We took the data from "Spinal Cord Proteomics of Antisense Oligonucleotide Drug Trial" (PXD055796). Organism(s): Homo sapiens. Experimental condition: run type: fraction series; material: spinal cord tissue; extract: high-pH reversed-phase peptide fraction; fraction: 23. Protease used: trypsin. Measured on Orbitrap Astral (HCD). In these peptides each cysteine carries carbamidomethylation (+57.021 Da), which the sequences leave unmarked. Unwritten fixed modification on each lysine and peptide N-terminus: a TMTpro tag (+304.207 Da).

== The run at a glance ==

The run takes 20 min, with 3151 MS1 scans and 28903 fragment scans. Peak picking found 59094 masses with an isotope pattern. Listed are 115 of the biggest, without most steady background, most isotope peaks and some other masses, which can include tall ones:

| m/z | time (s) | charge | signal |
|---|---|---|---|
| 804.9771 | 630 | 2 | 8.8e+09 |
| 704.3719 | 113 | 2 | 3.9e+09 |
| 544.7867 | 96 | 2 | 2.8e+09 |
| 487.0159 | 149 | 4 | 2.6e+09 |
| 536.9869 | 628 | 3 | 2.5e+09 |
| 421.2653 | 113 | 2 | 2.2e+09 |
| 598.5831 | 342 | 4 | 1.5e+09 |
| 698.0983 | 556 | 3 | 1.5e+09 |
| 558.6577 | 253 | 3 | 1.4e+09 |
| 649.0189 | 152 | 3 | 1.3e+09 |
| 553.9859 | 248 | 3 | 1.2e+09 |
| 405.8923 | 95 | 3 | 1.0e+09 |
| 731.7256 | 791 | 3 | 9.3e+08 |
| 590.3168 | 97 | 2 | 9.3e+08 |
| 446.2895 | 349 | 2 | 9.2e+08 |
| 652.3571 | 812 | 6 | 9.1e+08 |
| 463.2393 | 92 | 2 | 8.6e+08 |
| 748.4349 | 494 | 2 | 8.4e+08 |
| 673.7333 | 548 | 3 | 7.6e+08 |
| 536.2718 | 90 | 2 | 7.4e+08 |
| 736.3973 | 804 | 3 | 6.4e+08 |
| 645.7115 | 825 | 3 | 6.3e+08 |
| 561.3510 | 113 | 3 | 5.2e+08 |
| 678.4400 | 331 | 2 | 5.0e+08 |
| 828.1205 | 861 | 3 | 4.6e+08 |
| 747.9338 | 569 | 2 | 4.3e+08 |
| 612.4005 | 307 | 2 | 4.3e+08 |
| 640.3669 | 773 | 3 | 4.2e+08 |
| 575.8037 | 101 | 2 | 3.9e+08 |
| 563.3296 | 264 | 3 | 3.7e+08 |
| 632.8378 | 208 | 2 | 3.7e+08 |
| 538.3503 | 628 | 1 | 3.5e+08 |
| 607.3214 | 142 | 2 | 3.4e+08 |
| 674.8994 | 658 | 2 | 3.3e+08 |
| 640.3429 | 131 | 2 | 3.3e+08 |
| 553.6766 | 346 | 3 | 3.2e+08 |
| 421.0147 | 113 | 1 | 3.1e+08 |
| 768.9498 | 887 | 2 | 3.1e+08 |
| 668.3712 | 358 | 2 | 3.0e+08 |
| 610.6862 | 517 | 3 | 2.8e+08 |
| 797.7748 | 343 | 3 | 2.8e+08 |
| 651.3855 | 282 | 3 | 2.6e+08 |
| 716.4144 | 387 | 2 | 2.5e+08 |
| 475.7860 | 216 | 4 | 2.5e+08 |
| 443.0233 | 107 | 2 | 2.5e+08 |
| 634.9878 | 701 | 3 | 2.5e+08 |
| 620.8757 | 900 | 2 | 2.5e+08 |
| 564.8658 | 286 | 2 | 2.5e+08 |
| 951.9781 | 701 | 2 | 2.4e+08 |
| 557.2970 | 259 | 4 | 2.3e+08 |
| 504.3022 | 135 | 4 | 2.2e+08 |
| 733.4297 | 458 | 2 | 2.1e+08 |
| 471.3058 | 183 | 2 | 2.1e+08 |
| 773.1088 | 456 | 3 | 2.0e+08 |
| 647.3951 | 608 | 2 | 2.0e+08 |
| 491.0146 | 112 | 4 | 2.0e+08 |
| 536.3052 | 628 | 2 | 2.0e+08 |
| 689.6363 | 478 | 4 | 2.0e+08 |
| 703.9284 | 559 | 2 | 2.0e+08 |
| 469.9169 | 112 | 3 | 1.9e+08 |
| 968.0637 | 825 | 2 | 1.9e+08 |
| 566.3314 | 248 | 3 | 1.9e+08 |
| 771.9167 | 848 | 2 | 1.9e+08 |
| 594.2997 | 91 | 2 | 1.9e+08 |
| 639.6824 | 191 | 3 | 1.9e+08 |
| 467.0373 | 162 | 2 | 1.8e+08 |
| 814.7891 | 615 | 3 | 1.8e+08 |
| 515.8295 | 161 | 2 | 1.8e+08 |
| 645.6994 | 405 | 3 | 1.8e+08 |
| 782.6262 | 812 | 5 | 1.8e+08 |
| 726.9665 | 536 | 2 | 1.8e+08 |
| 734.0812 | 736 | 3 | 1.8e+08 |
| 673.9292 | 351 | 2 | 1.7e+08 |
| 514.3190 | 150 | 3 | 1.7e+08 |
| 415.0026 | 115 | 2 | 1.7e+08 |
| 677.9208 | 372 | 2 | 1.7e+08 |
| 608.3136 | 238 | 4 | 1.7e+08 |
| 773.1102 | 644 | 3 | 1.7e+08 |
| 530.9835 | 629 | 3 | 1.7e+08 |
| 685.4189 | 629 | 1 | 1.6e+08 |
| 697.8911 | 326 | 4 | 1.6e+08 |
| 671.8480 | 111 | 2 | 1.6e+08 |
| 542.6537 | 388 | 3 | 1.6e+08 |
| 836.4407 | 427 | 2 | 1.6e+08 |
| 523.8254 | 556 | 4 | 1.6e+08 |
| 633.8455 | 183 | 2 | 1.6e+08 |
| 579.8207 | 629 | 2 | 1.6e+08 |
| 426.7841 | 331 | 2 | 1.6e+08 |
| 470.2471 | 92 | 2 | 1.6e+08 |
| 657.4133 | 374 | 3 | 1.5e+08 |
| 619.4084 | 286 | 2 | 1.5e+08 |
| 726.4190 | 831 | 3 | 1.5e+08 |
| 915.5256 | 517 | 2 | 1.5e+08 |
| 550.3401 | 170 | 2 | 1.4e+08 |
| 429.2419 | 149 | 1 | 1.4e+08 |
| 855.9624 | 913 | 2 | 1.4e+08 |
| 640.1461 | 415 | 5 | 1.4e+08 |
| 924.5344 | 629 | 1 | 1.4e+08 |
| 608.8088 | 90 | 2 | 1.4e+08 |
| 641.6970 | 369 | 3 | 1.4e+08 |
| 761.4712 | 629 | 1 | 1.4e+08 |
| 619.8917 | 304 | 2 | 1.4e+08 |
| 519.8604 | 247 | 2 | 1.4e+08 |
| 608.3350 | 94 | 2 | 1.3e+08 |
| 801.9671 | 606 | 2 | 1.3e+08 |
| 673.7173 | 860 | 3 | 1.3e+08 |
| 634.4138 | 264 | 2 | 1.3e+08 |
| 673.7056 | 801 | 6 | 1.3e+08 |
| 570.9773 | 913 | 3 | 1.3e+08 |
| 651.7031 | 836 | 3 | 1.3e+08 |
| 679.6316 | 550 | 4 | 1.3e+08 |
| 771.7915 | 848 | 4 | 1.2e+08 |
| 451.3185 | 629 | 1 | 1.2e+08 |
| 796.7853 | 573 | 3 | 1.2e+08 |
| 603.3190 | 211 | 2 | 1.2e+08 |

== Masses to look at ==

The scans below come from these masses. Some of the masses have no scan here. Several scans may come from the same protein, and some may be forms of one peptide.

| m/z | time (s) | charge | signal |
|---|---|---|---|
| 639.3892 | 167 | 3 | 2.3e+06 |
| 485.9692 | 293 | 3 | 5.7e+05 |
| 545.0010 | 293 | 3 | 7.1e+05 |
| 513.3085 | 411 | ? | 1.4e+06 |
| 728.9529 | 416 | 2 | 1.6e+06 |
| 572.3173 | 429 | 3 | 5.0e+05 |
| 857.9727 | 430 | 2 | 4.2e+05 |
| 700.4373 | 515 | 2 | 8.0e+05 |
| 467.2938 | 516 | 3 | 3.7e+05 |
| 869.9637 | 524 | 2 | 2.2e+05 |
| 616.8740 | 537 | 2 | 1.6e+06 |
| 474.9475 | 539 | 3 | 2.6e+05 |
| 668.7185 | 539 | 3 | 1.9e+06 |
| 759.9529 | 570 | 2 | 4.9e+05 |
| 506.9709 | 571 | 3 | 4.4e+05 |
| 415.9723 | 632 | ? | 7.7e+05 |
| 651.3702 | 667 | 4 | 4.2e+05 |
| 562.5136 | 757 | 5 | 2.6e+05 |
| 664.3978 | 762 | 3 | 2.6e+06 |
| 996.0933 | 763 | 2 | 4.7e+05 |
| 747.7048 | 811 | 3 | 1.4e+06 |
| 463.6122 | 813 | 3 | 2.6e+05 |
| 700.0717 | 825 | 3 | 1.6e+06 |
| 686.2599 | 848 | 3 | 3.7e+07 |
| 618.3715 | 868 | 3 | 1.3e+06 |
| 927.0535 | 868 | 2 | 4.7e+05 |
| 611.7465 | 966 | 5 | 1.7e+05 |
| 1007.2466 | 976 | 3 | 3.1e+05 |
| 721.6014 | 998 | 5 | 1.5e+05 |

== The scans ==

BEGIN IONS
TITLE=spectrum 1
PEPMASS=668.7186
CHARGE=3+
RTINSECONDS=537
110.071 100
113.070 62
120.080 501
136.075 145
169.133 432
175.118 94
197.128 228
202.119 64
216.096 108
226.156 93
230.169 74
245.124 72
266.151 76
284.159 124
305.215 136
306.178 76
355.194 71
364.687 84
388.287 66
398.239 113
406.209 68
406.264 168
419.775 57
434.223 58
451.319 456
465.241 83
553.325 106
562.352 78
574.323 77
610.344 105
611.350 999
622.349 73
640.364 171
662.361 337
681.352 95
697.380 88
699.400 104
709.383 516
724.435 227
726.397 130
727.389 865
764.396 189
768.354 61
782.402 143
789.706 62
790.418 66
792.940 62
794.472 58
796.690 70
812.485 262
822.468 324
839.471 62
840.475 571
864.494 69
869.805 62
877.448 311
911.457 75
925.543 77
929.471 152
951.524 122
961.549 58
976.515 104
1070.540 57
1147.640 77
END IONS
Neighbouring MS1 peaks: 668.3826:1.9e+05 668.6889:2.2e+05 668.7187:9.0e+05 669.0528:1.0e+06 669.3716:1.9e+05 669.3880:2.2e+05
Fragment annotation: 451.319: y1 +K; 611.350: y2 +C; 306.178: y2(2+); 724.435: y3 +I; 406.264: b1 +T; 553.325: b2 +F; 640.364: b3 +S; 727.389: b4 +S; 840.475: b5 +I; 622.349: b3-H2O; 709.383: b4-H2O; 822.468: b5-H2O; 699.400: a4; 812.485: a5; 169.133: int PV-CO; 197.128: int PV; 266.151: int PVS-H2O; 284.159: int PVS; 120.080: imm(F); 305.215: intact tag
Call: TFSSIPVSRICK as its M+1 isotope
Assignment confidence: 0.90
Competing matches: n/a
Source protein: Cytoplasmic dynein 1 heavy chain 1 (DYNC1H1, Q14204)

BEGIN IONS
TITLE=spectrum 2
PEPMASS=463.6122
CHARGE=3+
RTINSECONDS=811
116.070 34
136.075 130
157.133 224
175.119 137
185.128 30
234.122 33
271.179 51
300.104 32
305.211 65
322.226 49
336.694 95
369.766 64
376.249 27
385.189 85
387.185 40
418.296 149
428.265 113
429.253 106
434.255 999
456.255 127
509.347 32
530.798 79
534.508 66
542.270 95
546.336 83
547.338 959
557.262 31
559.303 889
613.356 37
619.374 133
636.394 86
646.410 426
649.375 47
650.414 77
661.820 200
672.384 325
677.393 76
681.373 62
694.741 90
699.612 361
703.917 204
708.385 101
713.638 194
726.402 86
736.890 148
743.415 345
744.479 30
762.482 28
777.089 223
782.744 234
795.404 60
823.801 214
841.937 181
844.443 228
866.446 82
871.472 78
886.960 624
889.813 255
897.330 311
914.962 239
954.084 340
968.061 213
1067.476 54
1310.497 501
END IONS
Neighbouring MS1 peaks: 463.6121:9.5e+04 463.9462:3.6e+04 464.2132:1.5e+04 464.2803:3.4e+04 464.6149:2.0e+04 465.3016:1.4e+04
Fragment annotation: 175.119: y1 +R; 428.265: y4 +S[Dehydrated]AI; 559.303: y5 +M; 672.384: y6 +L; 336.694: y6(2+); 743.415: y7 +A; 434.255: b1 +E; 547.338: b2 +L; 646.410: b3 +V; 271.179: y2-NH3; 542.270: y5-NH3; 726.402: y7-NH3; 385.189: int ALMS[Dehydrated]; 305.211: intact tag
Call: ELVALMS[Dehydrated]AIR
Assignment confidence: 0.85
Competing matches: n/a
Source protein: Leukotriene A-4 hydrolase (LTA4H, P09960)

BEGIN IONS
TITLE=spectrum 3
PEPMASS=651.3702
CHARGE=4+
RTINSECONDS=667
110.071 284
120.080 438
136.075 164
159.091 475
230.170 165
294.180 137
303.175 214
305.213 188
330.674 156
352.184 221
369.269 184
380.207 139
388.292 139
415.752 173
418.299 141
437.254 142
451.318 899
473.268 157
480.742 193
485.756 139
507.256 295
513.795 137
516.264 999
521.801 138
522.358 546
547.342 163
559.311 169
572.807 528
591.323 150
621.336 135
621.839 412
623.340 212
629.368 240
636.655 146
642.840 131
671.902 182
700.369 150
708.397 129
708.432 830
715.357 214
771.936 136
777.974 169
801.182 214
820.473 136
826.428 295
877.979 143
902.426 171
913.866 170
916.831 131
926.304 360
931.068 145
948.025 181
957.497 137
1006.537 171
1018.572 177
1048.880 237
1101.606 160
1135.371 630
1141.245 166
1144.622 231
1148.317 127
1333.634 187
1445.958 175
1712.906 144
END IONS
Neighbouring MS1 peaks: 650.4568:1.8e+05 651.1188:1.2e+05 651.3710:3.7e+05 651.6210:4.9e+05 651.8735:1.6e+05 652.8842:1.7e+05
Fragment annotation: 451.318: y1 +K; 522.358: y2 +A; 708.432: y3 +W; 330.674: b3(2+) +MSH; 380.207: b4(2+) +V; 516.264: b6(2+) +R[Deamidated]D; 1144.622: b7 +L; 572.807: b7(2+); 621.336: b8(2+) +P; 948.025: b15(2+); 777.974: y12-NH3(2+); 507.256: b6-H2O(2+); 826.428: b13-NH3(2+); 294.180: int PPV; 110.071: imm(H); 159.091: imm(W); 305.213: intact tag
Call: MSHVR[Deamidated]DLPPVSGSIIWAK
Assignment confidence: 0.35
Competing matches: n/a
Source protein: Cytoplasmic dynein 1 heavy chain 1 (DYNC1H1, Q14204), if the peptide is right

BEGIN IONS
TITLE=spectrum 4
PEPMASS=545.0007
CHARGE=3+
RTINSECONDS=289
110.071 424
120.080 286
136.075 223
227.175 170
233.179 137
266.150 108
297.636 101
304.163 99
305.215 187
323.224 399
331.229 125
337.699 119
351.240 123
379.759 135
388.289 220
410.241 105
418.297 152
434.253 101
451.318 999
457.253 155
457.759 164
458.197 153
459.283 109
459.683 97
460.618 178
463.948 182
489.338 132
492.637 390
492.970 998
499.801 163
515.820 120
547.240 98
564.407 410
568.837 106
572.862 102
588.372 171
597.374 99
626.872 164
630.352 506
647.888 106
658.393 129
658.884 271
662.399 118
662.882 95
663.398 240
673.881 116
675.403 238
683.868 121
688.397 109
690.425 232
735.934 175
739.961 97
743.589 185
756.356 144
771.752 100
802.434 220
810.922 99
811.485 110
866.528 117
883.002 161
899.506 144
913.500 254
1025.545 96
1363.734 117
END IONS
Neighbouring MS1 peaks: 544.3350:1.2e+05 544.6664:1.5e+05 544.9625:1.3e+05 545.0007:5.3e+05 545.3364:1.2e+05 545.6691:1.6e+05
Fragment annotation: 451.318: y1 +K; 564.407: y2 +L; 331.229: y3(2+) +P; 379.759: y4(2+) +P; 418.297: b1 +L; 489.338: b2 +A; 305.215: intact tag
Call: LASQGNPPLK
Assignment confidence: 0.99
Competing matches: n/a
Source protein: Peroxisomal bifunctional enzyme (EHHADH, Q08426)

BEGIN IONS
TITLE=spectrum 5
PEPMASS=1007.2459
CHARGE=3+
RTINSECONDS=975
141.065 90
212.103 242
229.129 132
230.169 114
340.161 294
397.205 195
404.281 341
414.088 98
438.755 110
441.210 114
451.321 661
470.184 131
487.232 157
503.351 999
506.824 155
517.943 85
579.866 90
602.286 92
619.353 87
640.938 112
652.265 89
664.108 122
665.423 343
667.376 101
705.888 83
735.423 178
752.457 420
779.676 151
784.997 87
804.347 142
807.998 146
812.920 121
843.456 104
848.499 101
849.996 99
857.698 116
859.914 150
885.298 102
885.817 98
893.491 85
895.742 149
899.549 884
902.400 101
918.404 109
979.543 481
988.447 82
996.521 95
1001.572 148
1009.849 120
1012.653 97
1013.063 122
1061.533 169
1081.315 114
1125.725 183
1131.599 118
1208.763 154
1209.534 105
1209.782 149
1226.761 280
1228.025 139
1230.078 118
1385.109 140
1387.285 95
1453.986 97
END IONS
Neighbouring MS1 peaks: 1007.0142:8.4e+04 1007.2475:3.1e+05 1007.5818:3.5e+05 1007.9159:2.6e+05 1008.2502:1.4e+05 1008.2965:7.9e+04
Fragment annotation: 451.321: y1 +K; 665.423: y3 +GR[Deamidated]; 752.457: y4 +S; 404.281: b1 +V; 503.351: b2 +V; 899.549: b6; 1012.653: b7 +I; 1125.725: b8 +I; 1226.761: b9 +T; 735.423: y4-NH3; 1208.763: b9-H2O; 1001.572: parent-NH3(3+); 212.103: int PN; 340.161: int PNQ; 397.205: int PLAD; 441.210: int TPNQ; 487.232: int PNQF
Call: VVPLADIITPNQFEAELLSGR[Deamidated]K
Assignment confidence: 0.40
Competing matches: n/a
Source protein: Pyridoxal kinase (PDXK, O00764), if the peptide is right

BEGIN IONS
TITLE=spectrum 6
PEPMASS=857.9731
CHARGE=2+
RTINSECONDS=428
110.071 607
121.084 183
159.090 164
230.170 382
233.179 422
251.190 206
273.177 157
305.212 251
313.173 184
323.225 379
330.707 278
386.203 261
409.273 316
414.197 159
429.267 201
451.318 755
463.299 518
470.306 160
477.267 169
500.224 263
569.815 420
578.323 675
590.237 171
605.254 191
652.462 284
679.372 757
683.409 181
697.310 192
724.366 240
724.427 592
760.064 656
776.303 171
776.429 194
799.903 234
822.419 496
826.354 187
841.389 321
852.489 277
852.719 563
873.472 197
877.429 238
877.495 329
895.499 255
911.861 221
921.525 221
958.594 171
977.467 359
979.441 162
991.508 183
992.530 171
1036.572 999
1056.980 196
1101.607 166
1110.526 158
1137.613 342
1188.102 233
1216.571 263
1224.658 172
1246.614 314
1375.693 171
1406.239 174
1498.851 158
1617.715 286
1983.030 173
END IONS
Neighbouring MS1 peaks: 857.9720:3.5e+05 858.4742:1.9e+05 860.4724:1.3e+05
Fragment annotation: 451.318: y1 +K; 724.427: y3 +SW; 852.489: y5 +GA; 1036.572: y7 +PS; 1137.613: y8 +T; 1224.658: y9 +S; 578.323: b2 +WS; 679.372: b3 +T; 776.429: b4 +P; 991.508: b7 +SGA; 1246.614: b9-H2O; 463.299: a1; 159.090: imm(W); 305.212: intact tag
Call: WSTPSGASWK
Assignment confidence: 0.99
Competing matches: n/a
Source protein: Peroxisomal bifunctional enzyme (EHHADH, Q08426)

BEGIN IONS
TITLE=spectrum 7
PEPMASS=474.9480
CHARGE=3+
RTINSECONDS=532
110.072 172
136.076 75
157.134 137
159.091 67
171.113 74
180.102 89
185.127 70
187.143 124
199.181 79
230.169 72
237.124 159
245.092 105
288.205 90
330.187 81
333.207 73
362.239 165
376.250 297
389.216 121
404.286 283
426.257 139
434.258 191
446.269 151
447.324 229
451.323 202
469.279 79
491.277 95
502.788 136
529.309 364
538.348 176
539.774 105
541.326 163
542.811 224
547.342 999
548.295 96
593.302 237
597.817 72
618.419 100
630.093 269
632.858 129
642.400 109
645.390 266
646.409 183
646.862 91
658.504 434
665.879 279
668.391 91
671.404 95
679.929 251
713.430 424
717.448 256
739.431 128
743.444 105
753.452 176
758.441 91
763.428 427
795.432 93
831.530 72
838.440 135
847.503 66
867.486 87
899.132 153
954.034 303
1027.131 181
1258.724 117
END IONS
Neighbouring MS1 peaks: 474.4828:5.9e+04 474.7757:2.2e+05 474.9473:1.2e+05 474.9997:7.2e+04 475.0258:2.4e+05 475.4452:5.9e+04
Compared with scan 2, this peptide measures about 34.01 Da heavier. Shared peaks include scan 2's b1, b2 and b3. Shifted by that mass: scan 2's y5 to 593.302.
Fragment annotation: 288.205: y2 +IR; 446.269: y4 +SA; 593.302: y5 +M[Oxidation]; 389.216: y7(2+) +AL; 434.258: b1 +E; 547.342: b2 +L; 646.409: b3 +V; 717.448: b4 +A; 529.309: y5-CH4SO; 713.430: y7-CH4SO; 618.419: a3; 469.279: parent-NH3(3+)
Call: ELVALM[Oxidation]SAIR
Assignment confidence: 0.99
Competing matches: n/a
Source protein: Leukotriene A-4 hydrolase (LTA4H, P09960)

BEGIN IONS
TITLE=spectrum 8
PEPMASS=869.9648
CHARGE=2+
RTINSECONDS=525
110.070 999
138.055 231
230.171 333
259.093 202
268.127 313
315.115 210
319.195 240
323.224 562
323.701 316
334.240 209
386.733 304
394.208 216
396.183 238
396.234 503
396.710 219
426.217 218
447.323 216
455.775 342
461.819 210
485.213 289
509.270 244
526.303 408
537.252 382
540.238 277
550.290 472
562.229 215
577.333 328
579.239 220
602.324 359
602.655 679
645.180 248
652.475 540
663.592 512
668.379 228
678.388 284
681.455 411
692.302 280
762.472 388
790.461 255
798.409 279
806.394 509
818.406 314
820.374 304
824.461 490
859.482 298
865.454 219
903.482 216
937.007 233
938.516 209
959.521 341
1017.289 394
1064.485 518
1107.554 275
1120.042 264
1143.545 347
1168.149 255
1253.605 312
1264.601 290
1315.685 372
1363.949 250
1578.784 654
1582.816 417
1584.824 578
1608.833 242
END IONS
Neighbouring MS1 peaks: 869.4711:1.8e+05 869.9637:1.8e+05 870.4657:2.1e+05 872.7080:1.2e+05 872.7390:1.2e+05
Fragment annotation: 806.394: y7; 1064.485: y10 +SGN; 1264.601: y12 +SI; 762.472: b5; 334.240: a1; 447.323: a2
Call: GLSISGNGPCLGFR
Assignment confidence: 0.90
Competing matches: n/a
Source protein: Long-chain-fatty-acid--CoA ligase 6 (ACSL6, Q9UKU0)

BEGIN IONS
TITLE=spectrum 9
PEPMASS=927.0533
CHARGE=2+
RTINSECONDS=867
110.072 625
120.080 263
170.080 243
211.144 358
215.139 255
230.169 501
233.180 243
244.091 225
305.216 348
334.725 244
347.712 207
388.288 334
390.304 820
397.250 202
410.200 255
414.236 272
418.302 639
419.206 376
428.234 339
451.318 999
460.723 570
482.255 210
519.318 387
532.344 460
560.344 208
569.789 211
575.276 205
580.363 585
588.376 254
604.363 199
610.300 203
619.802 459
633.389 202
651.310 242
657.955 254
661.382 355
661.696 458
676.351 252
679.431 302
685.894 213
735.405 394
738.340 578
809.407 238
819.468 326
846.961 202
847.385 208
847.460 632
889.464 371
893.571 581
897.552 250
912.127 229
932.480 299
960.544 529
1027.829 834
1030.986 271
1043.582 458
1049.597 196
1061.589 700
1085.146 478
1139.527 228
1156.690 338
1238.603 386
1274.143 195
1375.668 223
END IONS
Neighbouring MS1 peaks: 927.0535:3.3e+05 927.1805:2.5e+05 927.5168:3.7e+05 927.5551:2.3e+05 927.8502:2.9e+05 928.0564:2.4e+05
Fragment annotation: 451.318: y1 +K; 580.363: y2 +E; 679.431: y3 +V; 893.571: y5 +TL; 418.302: b1 +I; 532.344: b2 +N; 661.382: b3 +E; 847.460: b4 +W; 960.544: b5 +L; 1061.589: b6 +T; 1043.582: b6-H2O; 390.304: a1; 633.389: a3; 819.468: a4; 305.216: intact tag
Call: INEWLTLVEK
Assignment confidence: 0.99
Competing matches: n/a
Source protein: Cytoplasmic dynein 1 heavy chain 1 (DYNC1H1, Q14204)

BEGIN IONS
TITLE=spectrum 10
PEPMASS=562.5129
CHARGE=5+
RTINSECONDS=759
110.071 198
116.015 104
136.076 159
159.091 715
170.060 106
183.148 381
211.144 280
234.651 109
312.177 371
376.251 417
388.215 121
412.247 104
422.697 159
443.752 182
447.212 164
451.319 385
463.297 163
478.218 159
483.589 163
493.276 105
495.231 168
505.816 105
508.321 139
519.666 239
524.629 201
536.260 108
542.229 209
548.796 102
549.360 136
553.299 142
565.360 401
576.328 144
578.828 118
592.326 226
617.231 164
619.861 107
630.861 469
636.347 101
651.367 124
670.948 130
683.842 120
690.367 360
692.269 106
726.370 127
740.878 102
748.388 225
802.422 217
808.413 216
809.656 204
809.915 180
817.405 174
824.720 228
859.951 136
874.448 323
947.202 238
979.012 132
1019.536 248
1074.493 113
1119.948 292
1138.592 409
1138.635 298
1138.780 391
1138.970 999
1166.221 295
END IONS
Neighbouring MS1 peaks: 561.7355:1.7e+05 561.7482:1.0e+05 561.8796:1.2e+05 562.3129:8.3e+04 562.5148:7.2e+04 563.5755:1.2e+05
Fragment annotation: 451.319: y1 +K; 565.360: y2 +N; 376.251: b1 +A; 817.405: b12(2+); 979.012: b15(2+) +LPI; 808.413: b12-H2O(2+); 110.071: imm(H); 136.076: imm(Y); 159.091: imm(W)
Call: AVDDLNLHSYSNLPIWVNK as its M+2 isotope
Assignment confidence: 0.35
Competing matches: n/a
Source protein: Cytoplasmic dynein 1 heavy chain 1 (DYNC1H1, Q14204), if the peptide is right

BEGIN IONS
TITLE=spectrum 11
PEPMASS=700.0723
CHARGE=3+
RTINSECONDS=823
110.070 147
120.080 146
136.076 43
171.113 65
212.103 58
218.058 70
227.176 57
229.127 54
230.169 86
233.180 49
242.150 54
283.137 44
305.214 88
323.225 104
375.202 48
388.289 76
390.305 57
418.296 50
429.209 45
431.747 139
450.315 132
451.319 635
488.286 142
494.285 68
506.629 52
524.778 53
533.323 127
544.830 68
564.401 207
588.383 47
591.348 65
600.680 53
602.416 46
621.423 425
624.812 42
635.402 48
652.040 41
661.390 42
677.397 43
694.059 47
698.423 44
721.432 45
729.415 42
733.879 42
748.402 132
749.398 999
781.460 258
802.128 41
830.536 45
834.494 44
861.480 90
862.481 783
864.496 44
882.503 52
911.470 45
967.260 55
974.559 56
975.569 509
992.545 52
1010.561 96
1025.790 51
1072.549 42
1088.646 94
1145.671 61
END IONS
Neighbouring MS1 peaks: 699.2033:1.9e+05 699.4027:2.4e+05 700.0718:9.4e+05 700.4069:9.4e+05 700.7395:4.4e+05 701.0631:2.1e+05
Fragment annotation: 451.319: y1 +K; 564.401: y2 +L; 621.423: y3 +G; 781.460: y4 +C; 882.503: y5 +T; 1010.561: y7 +GA; 418.296: b1 +L; 533.323: b2 +D; 749.398: b4 +TD; 862.481: b5 +I; 975.569: b6 +L; 1088.646: b7 +L; 1145.671: b8 +G; 864.496: y5-H2O; 992.545: y7-H2O; 390.305: a1; 171.113: int LG; 218.058: int CG; 227.176: int IL; 242.150: int LGA; 305.214: intact tag
Call: LDTDILLGATCGLK
Assignment confidence: 0.99
Competing matches: n/a
Source protein: Glycerol-3-phosphate phosphatase (PGP, A6NDG6)

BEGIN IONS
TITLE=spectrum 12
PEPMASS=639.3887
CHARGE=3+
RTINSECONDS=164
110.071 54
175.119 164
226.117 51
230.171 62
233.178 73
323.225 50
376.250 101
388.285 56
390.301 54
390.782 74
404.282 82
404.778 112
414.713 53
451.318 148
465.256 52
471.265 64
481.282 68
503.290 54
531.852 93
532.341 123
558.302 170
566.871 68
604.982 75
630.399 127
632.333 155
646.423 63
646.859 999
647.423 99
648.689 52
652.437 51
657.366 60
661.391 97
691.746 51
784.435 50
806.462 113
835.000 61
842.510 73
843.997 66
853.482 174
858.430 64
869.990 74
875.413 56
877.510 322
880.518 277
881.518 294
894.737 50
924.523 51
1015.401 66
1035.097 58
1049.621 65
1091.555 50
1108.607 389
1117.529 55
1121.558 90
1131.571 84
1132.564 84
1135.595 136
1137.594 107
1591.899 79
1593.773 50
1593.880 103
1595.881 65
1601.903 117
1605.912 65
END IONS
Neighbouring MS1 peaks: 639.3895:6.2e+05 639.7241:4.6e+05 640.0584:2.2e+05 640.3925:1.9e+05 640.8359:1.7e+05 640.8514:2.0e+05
Fragment annotation: 175.119: y1 +R; 471.265: y5; 558.302: y6 +S; 657.366: y7 +V; 853.482: y9 +PV; 924.523: y10 +A; 1108.607: y12 +PS; 376.250: b1 +A; 404.778: b2(2+) +K; 532.341: b5(2+) +PSA; 630.399: b7(2+) +PV; 226.117: int GPA
Call: AKPSAPVVSGPAAR
Assignment confidence: 0.99
Competing matches: n/a
Source protein: Tyrosine-protein phosphatase non-receptor type substrate 1 (SIRPA, P78324) (or a close relative)

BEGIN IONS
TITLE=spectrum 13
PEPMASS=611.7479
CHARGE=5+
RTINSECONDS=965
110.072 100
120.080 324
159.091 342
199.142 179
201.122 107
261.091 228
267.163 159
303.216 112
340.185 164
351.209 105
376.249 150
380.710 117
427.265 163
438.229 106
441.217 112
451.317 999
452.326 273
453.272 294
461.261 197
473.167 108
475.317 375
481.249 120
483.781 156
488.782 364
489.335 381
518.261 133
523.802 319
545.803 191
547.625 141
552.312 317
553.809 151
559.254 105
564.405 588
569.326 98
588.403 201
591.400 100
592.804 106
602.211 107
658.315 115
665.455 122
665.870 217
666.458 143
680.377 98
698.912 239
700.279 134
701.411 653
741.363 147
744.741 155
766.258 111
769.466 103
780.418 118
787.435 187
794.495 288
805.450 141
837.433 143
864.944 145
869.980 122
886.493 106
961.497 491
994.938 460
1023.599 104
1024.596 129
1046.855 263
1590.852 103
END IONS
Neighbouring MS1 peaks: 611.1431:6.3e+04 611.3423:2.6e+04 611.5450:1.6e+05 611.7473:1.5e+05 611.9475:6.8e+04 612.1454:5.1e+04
Fragment annotation: 451.317: y1 +K; 564.405: y2 +L; 376.249: b1 +A; 489.335: b2 +L; 701.411: b4 +PD; 961.497: b6 +ME; 1590.852: b12; 340.185: int PEL; 453.272: int PELL; 473.167: int PDME; 120.080: imm(F)
Call: ALPDMEVVGLNFSSATTPELLLK as its M+1 isotope
Assignment confidence: 0.90
Competing matches: n/a
Source protein: Cytoplasmic dynein 1 heavy chain 1 (DYNC1H1, Q14204)

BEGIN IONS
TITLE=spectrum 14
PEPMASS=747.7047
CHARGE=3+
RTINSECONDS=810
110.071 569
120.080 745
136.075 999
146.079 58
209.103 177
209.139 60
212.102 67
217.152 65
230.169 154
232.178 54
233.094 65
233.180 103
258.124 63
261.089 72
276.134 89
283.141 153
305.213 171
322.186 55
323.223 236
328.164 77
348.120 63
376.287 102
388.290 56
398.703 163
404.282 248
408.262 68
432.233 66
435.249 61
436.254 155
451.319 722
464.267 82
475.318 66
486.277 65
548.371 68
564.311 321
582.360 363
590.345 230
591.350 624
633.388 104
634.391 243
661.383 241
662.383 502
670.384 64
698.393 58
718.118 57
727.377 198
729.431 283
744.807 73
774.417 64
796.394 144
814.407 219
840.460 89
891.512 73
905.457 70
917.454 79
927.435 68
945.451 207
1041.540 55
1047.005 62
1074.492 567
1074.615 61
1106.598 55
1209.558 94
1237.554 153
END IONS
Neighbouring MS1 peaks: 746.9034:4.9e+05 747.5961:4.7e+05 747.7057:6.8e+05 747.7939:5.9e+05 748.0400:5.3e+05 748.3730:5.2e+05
Fragment annotation: 451.319: y1 +K; 582.360: y2 +M; 729.431: y3 +F; 436.254: b1 +M; 564.311: b2 +Q; 727.377: b3 +Y; 814.407: b4 +S; 945.451: b5 +M; 1074.492: b6 +E; 1237.554: b7 +Y; 840.460: y4-NH3; 796.394: b4-H2O; 927.435: b5-H2O; 408.262: a1; 917.454: a5; 1209.558: a7; 233.094: int ME-CO; 261.089: int ME; 276.134: int FQ; 348.120: int SME; 120.080: imm(F); 136.075: imm(Y); 305.213: intact tag
Call: MQYSMEYFQFMK
Assignment confidence: 0.99
Competing matches: n/a
Source protein: Ubiquitin carboxyl-terminal hydrolase 9X (USP9X, Q93008)

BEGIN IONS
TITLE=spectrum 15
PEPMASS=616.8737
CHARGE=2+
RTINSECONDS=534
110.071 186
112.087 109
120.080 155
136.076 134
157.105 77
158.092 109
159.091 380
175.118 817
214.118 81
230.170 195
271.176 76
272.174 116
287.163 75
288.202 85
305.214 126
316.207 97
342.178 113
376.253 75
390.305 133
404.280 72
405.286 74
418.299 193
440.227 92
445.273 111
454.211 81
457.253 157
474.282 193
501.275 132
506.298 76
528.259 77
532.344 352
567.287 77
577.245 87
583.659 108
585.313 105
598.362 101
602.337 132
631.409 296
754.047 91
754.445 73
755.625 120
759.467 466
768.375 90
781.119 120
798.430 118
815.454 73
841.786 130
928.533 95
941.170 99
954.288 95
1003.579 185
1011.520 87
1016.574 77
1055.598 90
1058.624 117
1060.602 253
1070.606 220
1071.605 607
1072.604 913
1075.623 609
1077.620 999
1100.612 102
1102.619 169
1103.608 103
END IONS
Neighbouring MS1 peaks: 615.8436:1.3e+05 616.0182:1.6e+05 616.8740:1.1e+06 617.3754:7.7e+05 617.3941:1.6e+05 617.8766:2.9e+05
Fragment annotation: 175.118: y1 +R; 288.202: y2 +L; 474.282: y3 +W; 602.337: y4 +Q; 815.454: y6 +NV; 418.299: b1 +L; 532.344: b2 +N; 631.409: b3 +V; 759.467: b4 +Q; 1058.624: b6 +WL; 158.092: y1-NH3; 271.176: y2-NH3; 457.253: y3-NH3; 585.313: y4-NH3; 798.430: y6-NH3; 928.533: b5-NH3; 390.305: a1; 342.178: int NVQ; 528.259: int NVQW; 112.087: imm(R-NH3); 159.091: imm(W); 305.214: intact tag
Call: LNVQWLR
Assignment confidence: 0.99
Competing matches: n/a
Source protein: ATP-dependent translocase ABCB1 (ABCB1, P08183) (or a close relative)

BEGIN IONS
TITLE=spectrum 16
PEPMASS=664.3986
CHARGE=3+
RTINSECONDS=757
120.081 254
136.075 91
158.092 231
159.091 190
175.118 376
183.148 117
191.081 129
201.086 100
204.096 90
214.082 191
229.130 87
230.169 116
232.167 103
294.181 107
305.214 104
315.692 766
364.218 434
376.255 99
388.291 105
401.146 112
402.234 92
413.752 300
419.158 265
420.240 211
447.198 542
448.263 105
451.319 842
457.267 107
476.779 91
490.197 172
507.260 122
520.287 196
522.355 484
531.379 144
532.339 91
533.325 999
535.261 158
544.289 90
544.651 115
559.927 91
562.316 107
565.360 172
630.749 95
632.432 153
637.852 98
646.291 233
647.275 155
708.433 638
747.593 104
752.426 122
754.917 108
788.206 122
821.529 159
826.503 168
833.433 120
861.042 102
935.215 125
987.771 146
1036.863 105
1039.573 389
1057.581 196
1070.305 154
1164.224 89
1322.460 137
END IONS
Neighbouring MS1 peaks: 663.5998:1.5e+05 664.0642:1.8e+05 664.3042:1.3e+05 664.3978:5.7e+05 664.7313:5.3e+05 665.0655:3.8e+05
Fragment annotation: 451.319: y1 +K; 522.355: y2 +A; 708.433: y3 +W; 420.240: b1 +D; 533.325: b2 +L; 826.503: b5 +PPV; 1057.581: b8 +SGS; 1039.573: b8-H2O; 294.181: int PPV; 159.091: imm(W); 305.214: intact tag
Call: DLPPVSGSIIWAK
Assignment confidence: 0.99
Competing matches: n/a
Source protein: Cytoplasmic dynein 1 heavy chain 1 (DYNC1H1, Q14204)

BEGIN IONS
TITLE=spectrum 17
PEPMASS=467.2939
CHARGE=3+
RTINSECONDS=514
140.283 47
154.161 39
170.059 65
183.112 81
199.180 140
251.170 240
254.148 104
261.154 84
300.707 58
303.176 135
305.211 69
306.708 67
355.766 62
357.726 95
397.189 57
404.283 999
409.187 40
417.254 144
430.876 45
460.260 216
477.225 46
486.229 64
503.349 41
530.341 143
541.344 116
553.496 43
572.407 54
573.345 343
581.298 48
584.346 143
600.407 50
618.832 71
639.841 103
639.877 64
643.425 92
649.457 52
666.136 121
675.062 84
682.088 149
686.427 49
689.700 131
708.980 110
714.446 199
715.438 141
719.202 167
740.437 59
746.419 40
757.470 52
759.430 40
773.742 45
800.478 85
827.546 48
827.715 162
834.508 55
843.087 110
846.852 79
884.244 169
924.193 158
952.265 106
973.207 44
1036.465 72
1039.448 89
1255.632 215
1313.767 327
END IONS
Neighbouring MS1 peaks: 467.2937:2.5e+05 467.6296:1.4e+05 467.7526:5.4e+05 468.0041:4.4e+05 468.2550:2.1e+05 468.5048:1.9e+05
Fragment annotation: 303.176: y3 +AGR; 460.260: y4 +R[Deamidated]; 573.345: y5 +L; 686.427: y6 +L; 800.478: y7 +N; 404.283: b1 +V; 600.407: b3 +PV; 714.446: b4 +N; 827.546: b5 +L; 572.407: a3; 305.211: intact tag
Call: VPVNLLR[Deamidated]AGR
Assignment confidence: 0.90
Competing matches: n/a
Source protein: Cytoplasmic dynein 1 heavy chain 1 (DYNC1H1, Q14204)

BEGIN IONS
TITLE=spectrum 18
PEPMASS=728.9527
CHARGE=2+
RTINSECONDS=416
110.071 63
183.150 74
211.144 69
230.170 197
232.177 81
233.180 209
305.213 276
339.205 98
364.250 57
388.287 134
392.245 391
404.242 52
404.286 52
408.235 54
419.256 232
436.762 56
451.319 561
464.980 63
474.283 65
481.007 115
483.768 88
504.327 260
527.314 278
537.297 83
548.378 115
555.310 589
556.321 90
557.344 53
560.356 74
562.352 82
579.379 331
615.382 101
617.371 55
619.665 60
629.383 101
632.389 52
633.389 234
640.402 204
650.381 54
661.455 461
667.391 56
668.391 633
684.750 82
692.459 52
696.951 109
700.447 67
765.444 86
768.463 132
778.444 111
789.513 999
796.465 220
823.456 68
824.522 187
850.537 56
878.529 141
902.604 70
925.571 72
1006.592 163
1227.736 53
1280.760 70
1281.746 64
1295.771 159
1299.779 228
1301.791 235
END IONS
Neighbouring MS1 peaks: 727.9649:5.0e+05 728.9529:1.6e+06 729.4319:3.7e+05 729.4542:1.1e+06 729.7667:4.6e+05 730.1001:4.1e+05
Fragment annotation: 451.319: y1 +K; 661.455: y3 +PL; 824.522: y4 +Y; 925.571: y5 +T; 419.256: b1 +N; 633.389: b3 +LT; 796.465: b4 +Y; 1006.592: b6 +PL; 615.382: b3-H2O; 778.444: b4-H2O; 768.463: a4; 305.213: intact tag
Call: NLTYPLK
Assignment confidence: 0.99
Competing matches: n/a
Source protein: Interferon-induced GTP-binding protein Mx2 (MX2, P20592)

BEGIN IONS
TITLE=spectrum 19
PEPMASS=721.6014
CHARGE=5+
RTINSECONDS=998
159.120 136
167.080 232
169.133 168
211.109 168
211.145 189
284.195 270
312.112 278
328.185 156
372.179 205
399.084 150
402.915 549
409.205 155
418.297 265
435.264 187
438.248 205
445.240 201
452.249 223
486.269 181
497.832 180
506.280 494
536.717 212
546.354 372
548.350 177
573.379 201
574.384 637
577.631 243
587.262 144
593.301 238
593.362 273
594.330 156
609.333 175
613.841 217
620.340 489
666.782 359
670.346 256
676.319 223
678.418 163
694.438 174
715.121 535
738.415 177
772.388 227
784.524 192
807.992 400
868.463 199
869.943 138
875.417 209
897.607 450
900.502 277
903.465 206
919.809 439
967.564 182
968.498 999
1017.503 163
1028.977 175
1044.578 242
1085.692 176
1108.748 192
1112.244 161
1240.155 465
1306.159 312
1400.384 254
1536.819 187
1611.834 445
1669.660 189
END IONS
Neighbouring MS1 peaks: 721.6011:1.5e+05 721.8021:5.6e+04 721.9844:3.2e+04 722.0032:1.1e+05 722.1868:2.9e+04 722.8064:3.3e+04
Fragment annotation: 772.388: y6; 968.498: y8 +PV; 418.297: b1 +L; 574.384: b3 +GV; 784.524: b5 +PL; 897.607: b6 +L
Call: LGVPLLPLTPAIYTGAVEEPAEVPVPEQGWR as its M+1 isotope
Assignment confidence: 0.60
Competing matches: n/a
Source protein: Malonate--CoA ligase ACSF3, mitochondrial (ACSF3, Q4G176), if the peptide is right

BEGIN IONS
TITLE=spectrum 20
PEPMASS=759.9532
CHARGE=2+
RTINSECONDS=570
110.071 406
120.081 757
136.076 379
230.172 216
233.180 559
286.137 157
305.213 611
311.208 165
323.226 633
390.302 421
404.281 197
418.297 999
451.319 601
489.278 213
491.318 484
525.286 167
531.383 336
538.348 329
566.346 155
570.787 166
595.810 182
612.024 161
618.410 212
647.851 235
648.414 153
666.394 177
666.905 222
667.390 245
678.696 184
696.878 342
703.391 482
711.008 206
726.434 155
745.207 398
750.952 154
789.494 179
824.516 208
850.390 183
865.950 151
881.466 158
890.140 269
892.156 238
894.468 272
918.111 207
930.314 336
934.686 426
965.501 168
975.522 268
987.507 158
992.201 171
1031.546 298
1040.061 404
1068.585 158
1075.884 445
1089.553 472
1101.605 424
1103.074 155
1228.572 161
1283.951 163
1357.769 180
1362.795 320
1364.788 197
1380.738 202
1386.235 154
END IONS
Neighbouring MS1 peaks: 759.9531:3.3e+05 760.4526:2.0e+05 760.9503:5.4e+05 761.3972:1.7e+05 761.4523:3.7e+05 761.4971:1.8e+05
Fragment annotation: 451.319: y1 +K; 566.346: y2 +D; 667.390: y3 +T; 1101.605: y7; 418.297: b1 +I; 531.383: b2 +L; 618.410: b3 +S; 1068.585: b7; 390.302: a1; 750.952: parent-H2O(2+); 120.081: imm(F); 305.213: intact tag
Call: ILSSFTDK
Assignment confidence: 0.98
Competing matches: n/a
Source protein: ATP-dependent translocase ABCB1 (ABCB1, P08183)

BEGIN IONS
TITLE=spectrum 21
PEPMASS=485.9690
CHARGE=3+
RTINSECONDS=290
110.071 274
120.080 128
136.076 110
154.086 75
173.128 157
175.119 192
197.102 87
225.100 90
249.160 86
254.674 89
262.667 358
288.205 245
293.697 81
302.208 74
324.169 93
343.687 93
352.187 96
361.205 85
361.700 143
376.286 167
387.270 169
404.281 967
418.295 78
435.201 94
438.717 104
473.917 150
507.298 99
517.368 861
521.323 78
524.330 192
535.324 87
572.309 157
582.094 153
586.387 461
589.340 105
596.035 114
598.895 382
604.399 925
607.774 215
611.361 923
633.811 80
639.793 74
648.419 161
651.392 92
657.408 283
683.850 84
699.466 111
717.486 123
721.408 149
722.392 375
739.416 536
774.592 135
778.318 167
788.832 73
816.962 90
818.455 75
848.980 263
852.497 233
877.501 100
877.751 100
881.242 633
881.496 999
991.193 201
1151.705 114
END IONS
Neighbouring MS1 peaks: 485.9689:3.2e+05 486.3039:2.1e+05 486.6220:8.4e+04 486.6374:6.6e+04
Fragment annotation: 175.119: y1 +R; 288.205: y2 +I; 387.270: y3 +V; 524.330: y4 +H; 262.667: y4(2+); 611.361: y5 +S; 739.416: y6 +Q; 852.497: y7 +I; 404.281: b1 +V; 517.368: b2 +L; 604.399: b3 +S; 717.486: b4 +I; 535.324: b7(2+) +QSH; 507.298: y4-NH3; 721.408: y6-H2O; 722.392: y6-NH3; 361.205: y6-H2O(2+); 361.700: y6-NH3(2+); 586.387: b3-H2O; 699.466: b4-H2O; 376.286: a1; 324.169: int SHV; 110.071: imm(H)
Call: VLSIQSHVIR
Assignment confidence: 0.99
Competing matches: n/a
Source protein: Pyridoxal kinase (PDXK, O00764)

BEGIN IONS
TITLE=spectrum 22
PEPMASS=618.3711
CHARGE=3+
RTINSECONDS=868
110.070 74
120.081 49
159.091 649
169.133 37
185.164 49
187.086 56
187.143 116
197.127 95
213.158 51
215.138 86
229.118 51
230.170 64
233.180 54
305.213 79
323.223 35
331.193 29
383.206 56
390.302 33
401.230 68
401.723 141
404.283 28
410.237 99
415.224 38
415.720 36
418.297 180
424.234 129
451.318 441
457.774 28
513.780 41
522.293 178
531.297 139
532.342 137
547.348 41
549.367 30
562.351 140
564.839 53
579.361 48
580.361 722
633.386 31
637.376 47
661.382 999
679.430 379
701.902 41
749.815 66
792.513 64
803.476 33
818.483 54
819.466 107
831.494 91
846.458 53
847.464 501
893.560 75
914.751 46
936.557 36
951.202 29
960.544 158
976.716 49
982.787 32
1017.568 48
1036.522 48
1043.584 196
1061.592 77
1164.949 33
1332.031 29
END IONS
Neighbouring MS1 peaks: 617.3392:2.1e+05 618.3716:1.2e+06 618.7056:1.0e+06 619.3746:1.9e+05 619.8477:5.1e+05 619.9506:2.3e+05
The same neutral mass as scan 9, at another charge and at about the same time. The peaks in common include scan 9's b3, b4, b5, b6, y1, y2, y3 and y5.
Fragment annotation: 451.318: y1 +K; 580.361: y2 +E; 679.430: y3 +V; 792.513: y4 +L; 893.560: y5 +T; 418.297: b1 +I; 532.342: b2 +N; 661.382: b3 +E; 847.464: b4 +W; 960.544: b5 +L; 1061.592: b6 +T; 562.351: y2-H2O; 1043.584: b6-H2O; 390.302: a1; 633.386: a3; 819.466: a4; 185.164: int LV-CO; 187.143: int LT-CO; 197.127: int LT-H2O; 213.158: int LV; 215.138: int LT; 229.118: int VE; 159.091: imm(W); 305.213: intact tag
Call: INEWLTLVEK
Assignment confidence: 0.99
Competing matches: n/a
Source protein: Cytoplasmic dynein 1 heavy chain 1 (DYNC1H1, Q14204)

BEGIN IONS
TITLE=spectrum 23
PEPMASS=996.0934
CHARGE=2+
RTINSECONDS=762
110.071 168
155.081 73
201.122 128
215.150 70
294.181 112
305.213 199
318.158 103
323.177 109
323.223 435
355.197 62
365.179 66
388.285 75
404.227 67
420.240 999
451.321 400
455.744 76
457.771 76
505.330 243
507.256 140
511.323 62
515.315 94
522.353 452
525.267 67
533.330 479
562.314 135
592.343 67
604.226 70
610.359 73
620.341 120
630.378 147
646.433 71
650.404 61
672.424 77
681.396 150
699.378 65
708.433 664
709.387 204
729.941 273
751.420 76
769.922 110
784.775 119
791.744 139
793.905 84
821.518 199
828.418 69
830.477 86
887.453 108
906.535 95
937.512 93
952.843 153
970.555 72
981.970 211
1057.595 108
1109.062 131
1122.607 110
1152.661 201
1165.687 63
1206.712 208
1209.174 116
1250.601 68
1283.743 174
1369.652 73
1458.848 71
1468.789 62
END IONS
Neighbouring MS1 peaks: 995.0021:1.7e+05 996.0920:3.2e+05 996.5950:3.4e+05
The same neutral mass as scan 16, at another charge and at about the same time. The peaks in common include scan 16's b1, b2, b8, y1, y2 and y3.
Fragment annotation: 451.321: y1 +K; 522.353: y2 +A; 708.433: y3 +W; 821.518: y4 +I; 511.323: y6(2+) +SI; 1165.687: y8 +SG; 681.396: y10(2+) +PV; 1458.848: y11 +P; 729.941: y11(2+); 420.240: b1 +D; 533.330: b2 +L; 630.378: b3 +P; 970.555: b7; 1057.595: b8 +S; 1283.743: b10 +II; 515.315: b2-H2O; 1152.661: b9-H2O; 505.330: a2; 201.122: int SI; 294.181: int PPV; 525.267: int PPVSGS; 305.213: intact tag
Call: DLPPVSGSIIWAK
Assignment confidence: 0.99
Competing matches: n/a
Source protein: Cytoplasmic dynein 1 heavy chain 1 (DYNC1H1, Q14204)

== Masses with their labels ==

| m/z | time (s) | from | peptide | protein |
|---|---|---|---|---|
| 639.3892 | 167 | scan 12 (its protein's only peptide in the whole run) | AKPSAPVVSGPAAR | SIRPA (or a close relative) (rests on one peptide) |
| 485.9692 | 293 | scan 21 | VLSIQSHVIR | PDXK |
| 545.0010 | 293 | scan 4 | LASQGNPPLK | EHHADH |
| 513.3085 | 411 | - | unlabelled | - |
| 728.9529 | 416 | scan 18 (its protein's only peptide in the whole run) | NLTYPLK | MX2 (rests on one peptide) |
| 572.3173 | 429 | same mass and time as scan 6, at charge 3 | WSTPSGASWK | EHHADH |
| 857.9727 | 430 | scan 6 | WSTPSGASWK | EHHADH |
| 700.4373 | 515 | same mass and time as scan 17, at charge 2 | VPVNLLR[Deamidated]AGR | DYNC1H1 |
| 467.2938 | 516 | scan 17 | VPVNLLR[Deamidated]AGR | DYNC1H1 |
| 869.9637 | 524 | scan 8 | GLSISGNGPCLGFR | ACSL6 |
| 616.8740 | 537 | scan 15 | LNVQWLR | ABCB1 (or a close relative) |
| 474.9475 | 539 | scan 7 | ELVALM[Oxidation]SAIR | LTA4H |
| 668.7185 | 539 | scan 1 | TFSSIPVSRICK as its M+1 isotope | DYNC1H1 |
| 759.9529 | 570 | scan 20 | ILSSFTDK | ABCB1 |
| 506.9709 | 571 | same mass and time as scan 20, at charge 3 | ILSSFTDK | ABCB1 |
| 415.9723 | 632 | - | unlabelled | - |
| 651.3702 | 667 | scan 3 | MSHVR[Deamidated]DLPPVSGSIIWAK (only a guess) | DYNC1H1, if the peptide is right |
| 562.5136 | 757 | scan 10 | AVDDLNLHSYSNLPIWVNK as its M+2 isotope (only a guess) | DYNC1H1, if the peptide is right |
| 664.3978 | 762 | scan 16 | DLPPVSGSIIWAK | DYNC1H1 |
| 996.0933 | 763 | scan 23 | DLPPVSGSIIWAK | DYNC1H1 |
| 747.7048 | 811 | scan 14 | MQYSMEYFQFMK | USP9X |
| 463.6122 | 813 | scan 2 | ELVALMS[Dehydrated]AIR | LTA4H |
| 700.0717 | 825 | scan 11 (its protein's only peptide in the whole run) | LDTDILLGATCGLK | PGP (rests on one peptide) |
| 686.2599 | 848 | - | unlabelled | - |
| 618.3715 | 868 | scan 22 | INEWLTLVEK | DYNC1H1 |
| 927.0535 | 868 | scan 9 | INEWLTLVEK | DYNC1H1 |
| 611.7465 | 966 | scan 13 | ALPDMEVVGLNFSSATTPELLLK as its M+1 isotope | DYNC1H1 |
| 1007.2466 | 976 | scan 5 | VVPLADIITPNQFEAELLSGR[Deamidated]K (only a guess) | PDXK, if the peptide is right |
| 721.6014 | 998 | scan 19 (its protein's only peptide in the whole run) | LGVPLLPLTPAIYTGAVEEPAEVPVPEQGWR as its M+1 isotope (uncertain) | ACSF3, if the peptide is right (rests on one peptide) |

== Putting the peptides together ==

- Scans 1, 9, 13, 16, 17, 22 and 23: 5 peptides of Cytoplasmic dynein 1 heavy chain 1 (DYNC1H1, Q14204). These scans cover residues 640-652, 1698-1707, 2611-2633, 4134-4143 and 4160-4171 of its 4646 residues. Scans 3 and 10 may belong here too.
- Scans 4 and 6: 2 peptides of Peroxisomal bifunctional enzyme (EHHADH, Q08426). These scans cover residues 281-290 and 701-710 of its 723 residues.
- Scans 15 and 20: 2 peptides of ATP-dependent translocase ABCB1 (ABCB1, P08183). These scans cover residues 235-242 and 1104-1110 of its 1280 residues. 1 of the peptides could also come from a close relative.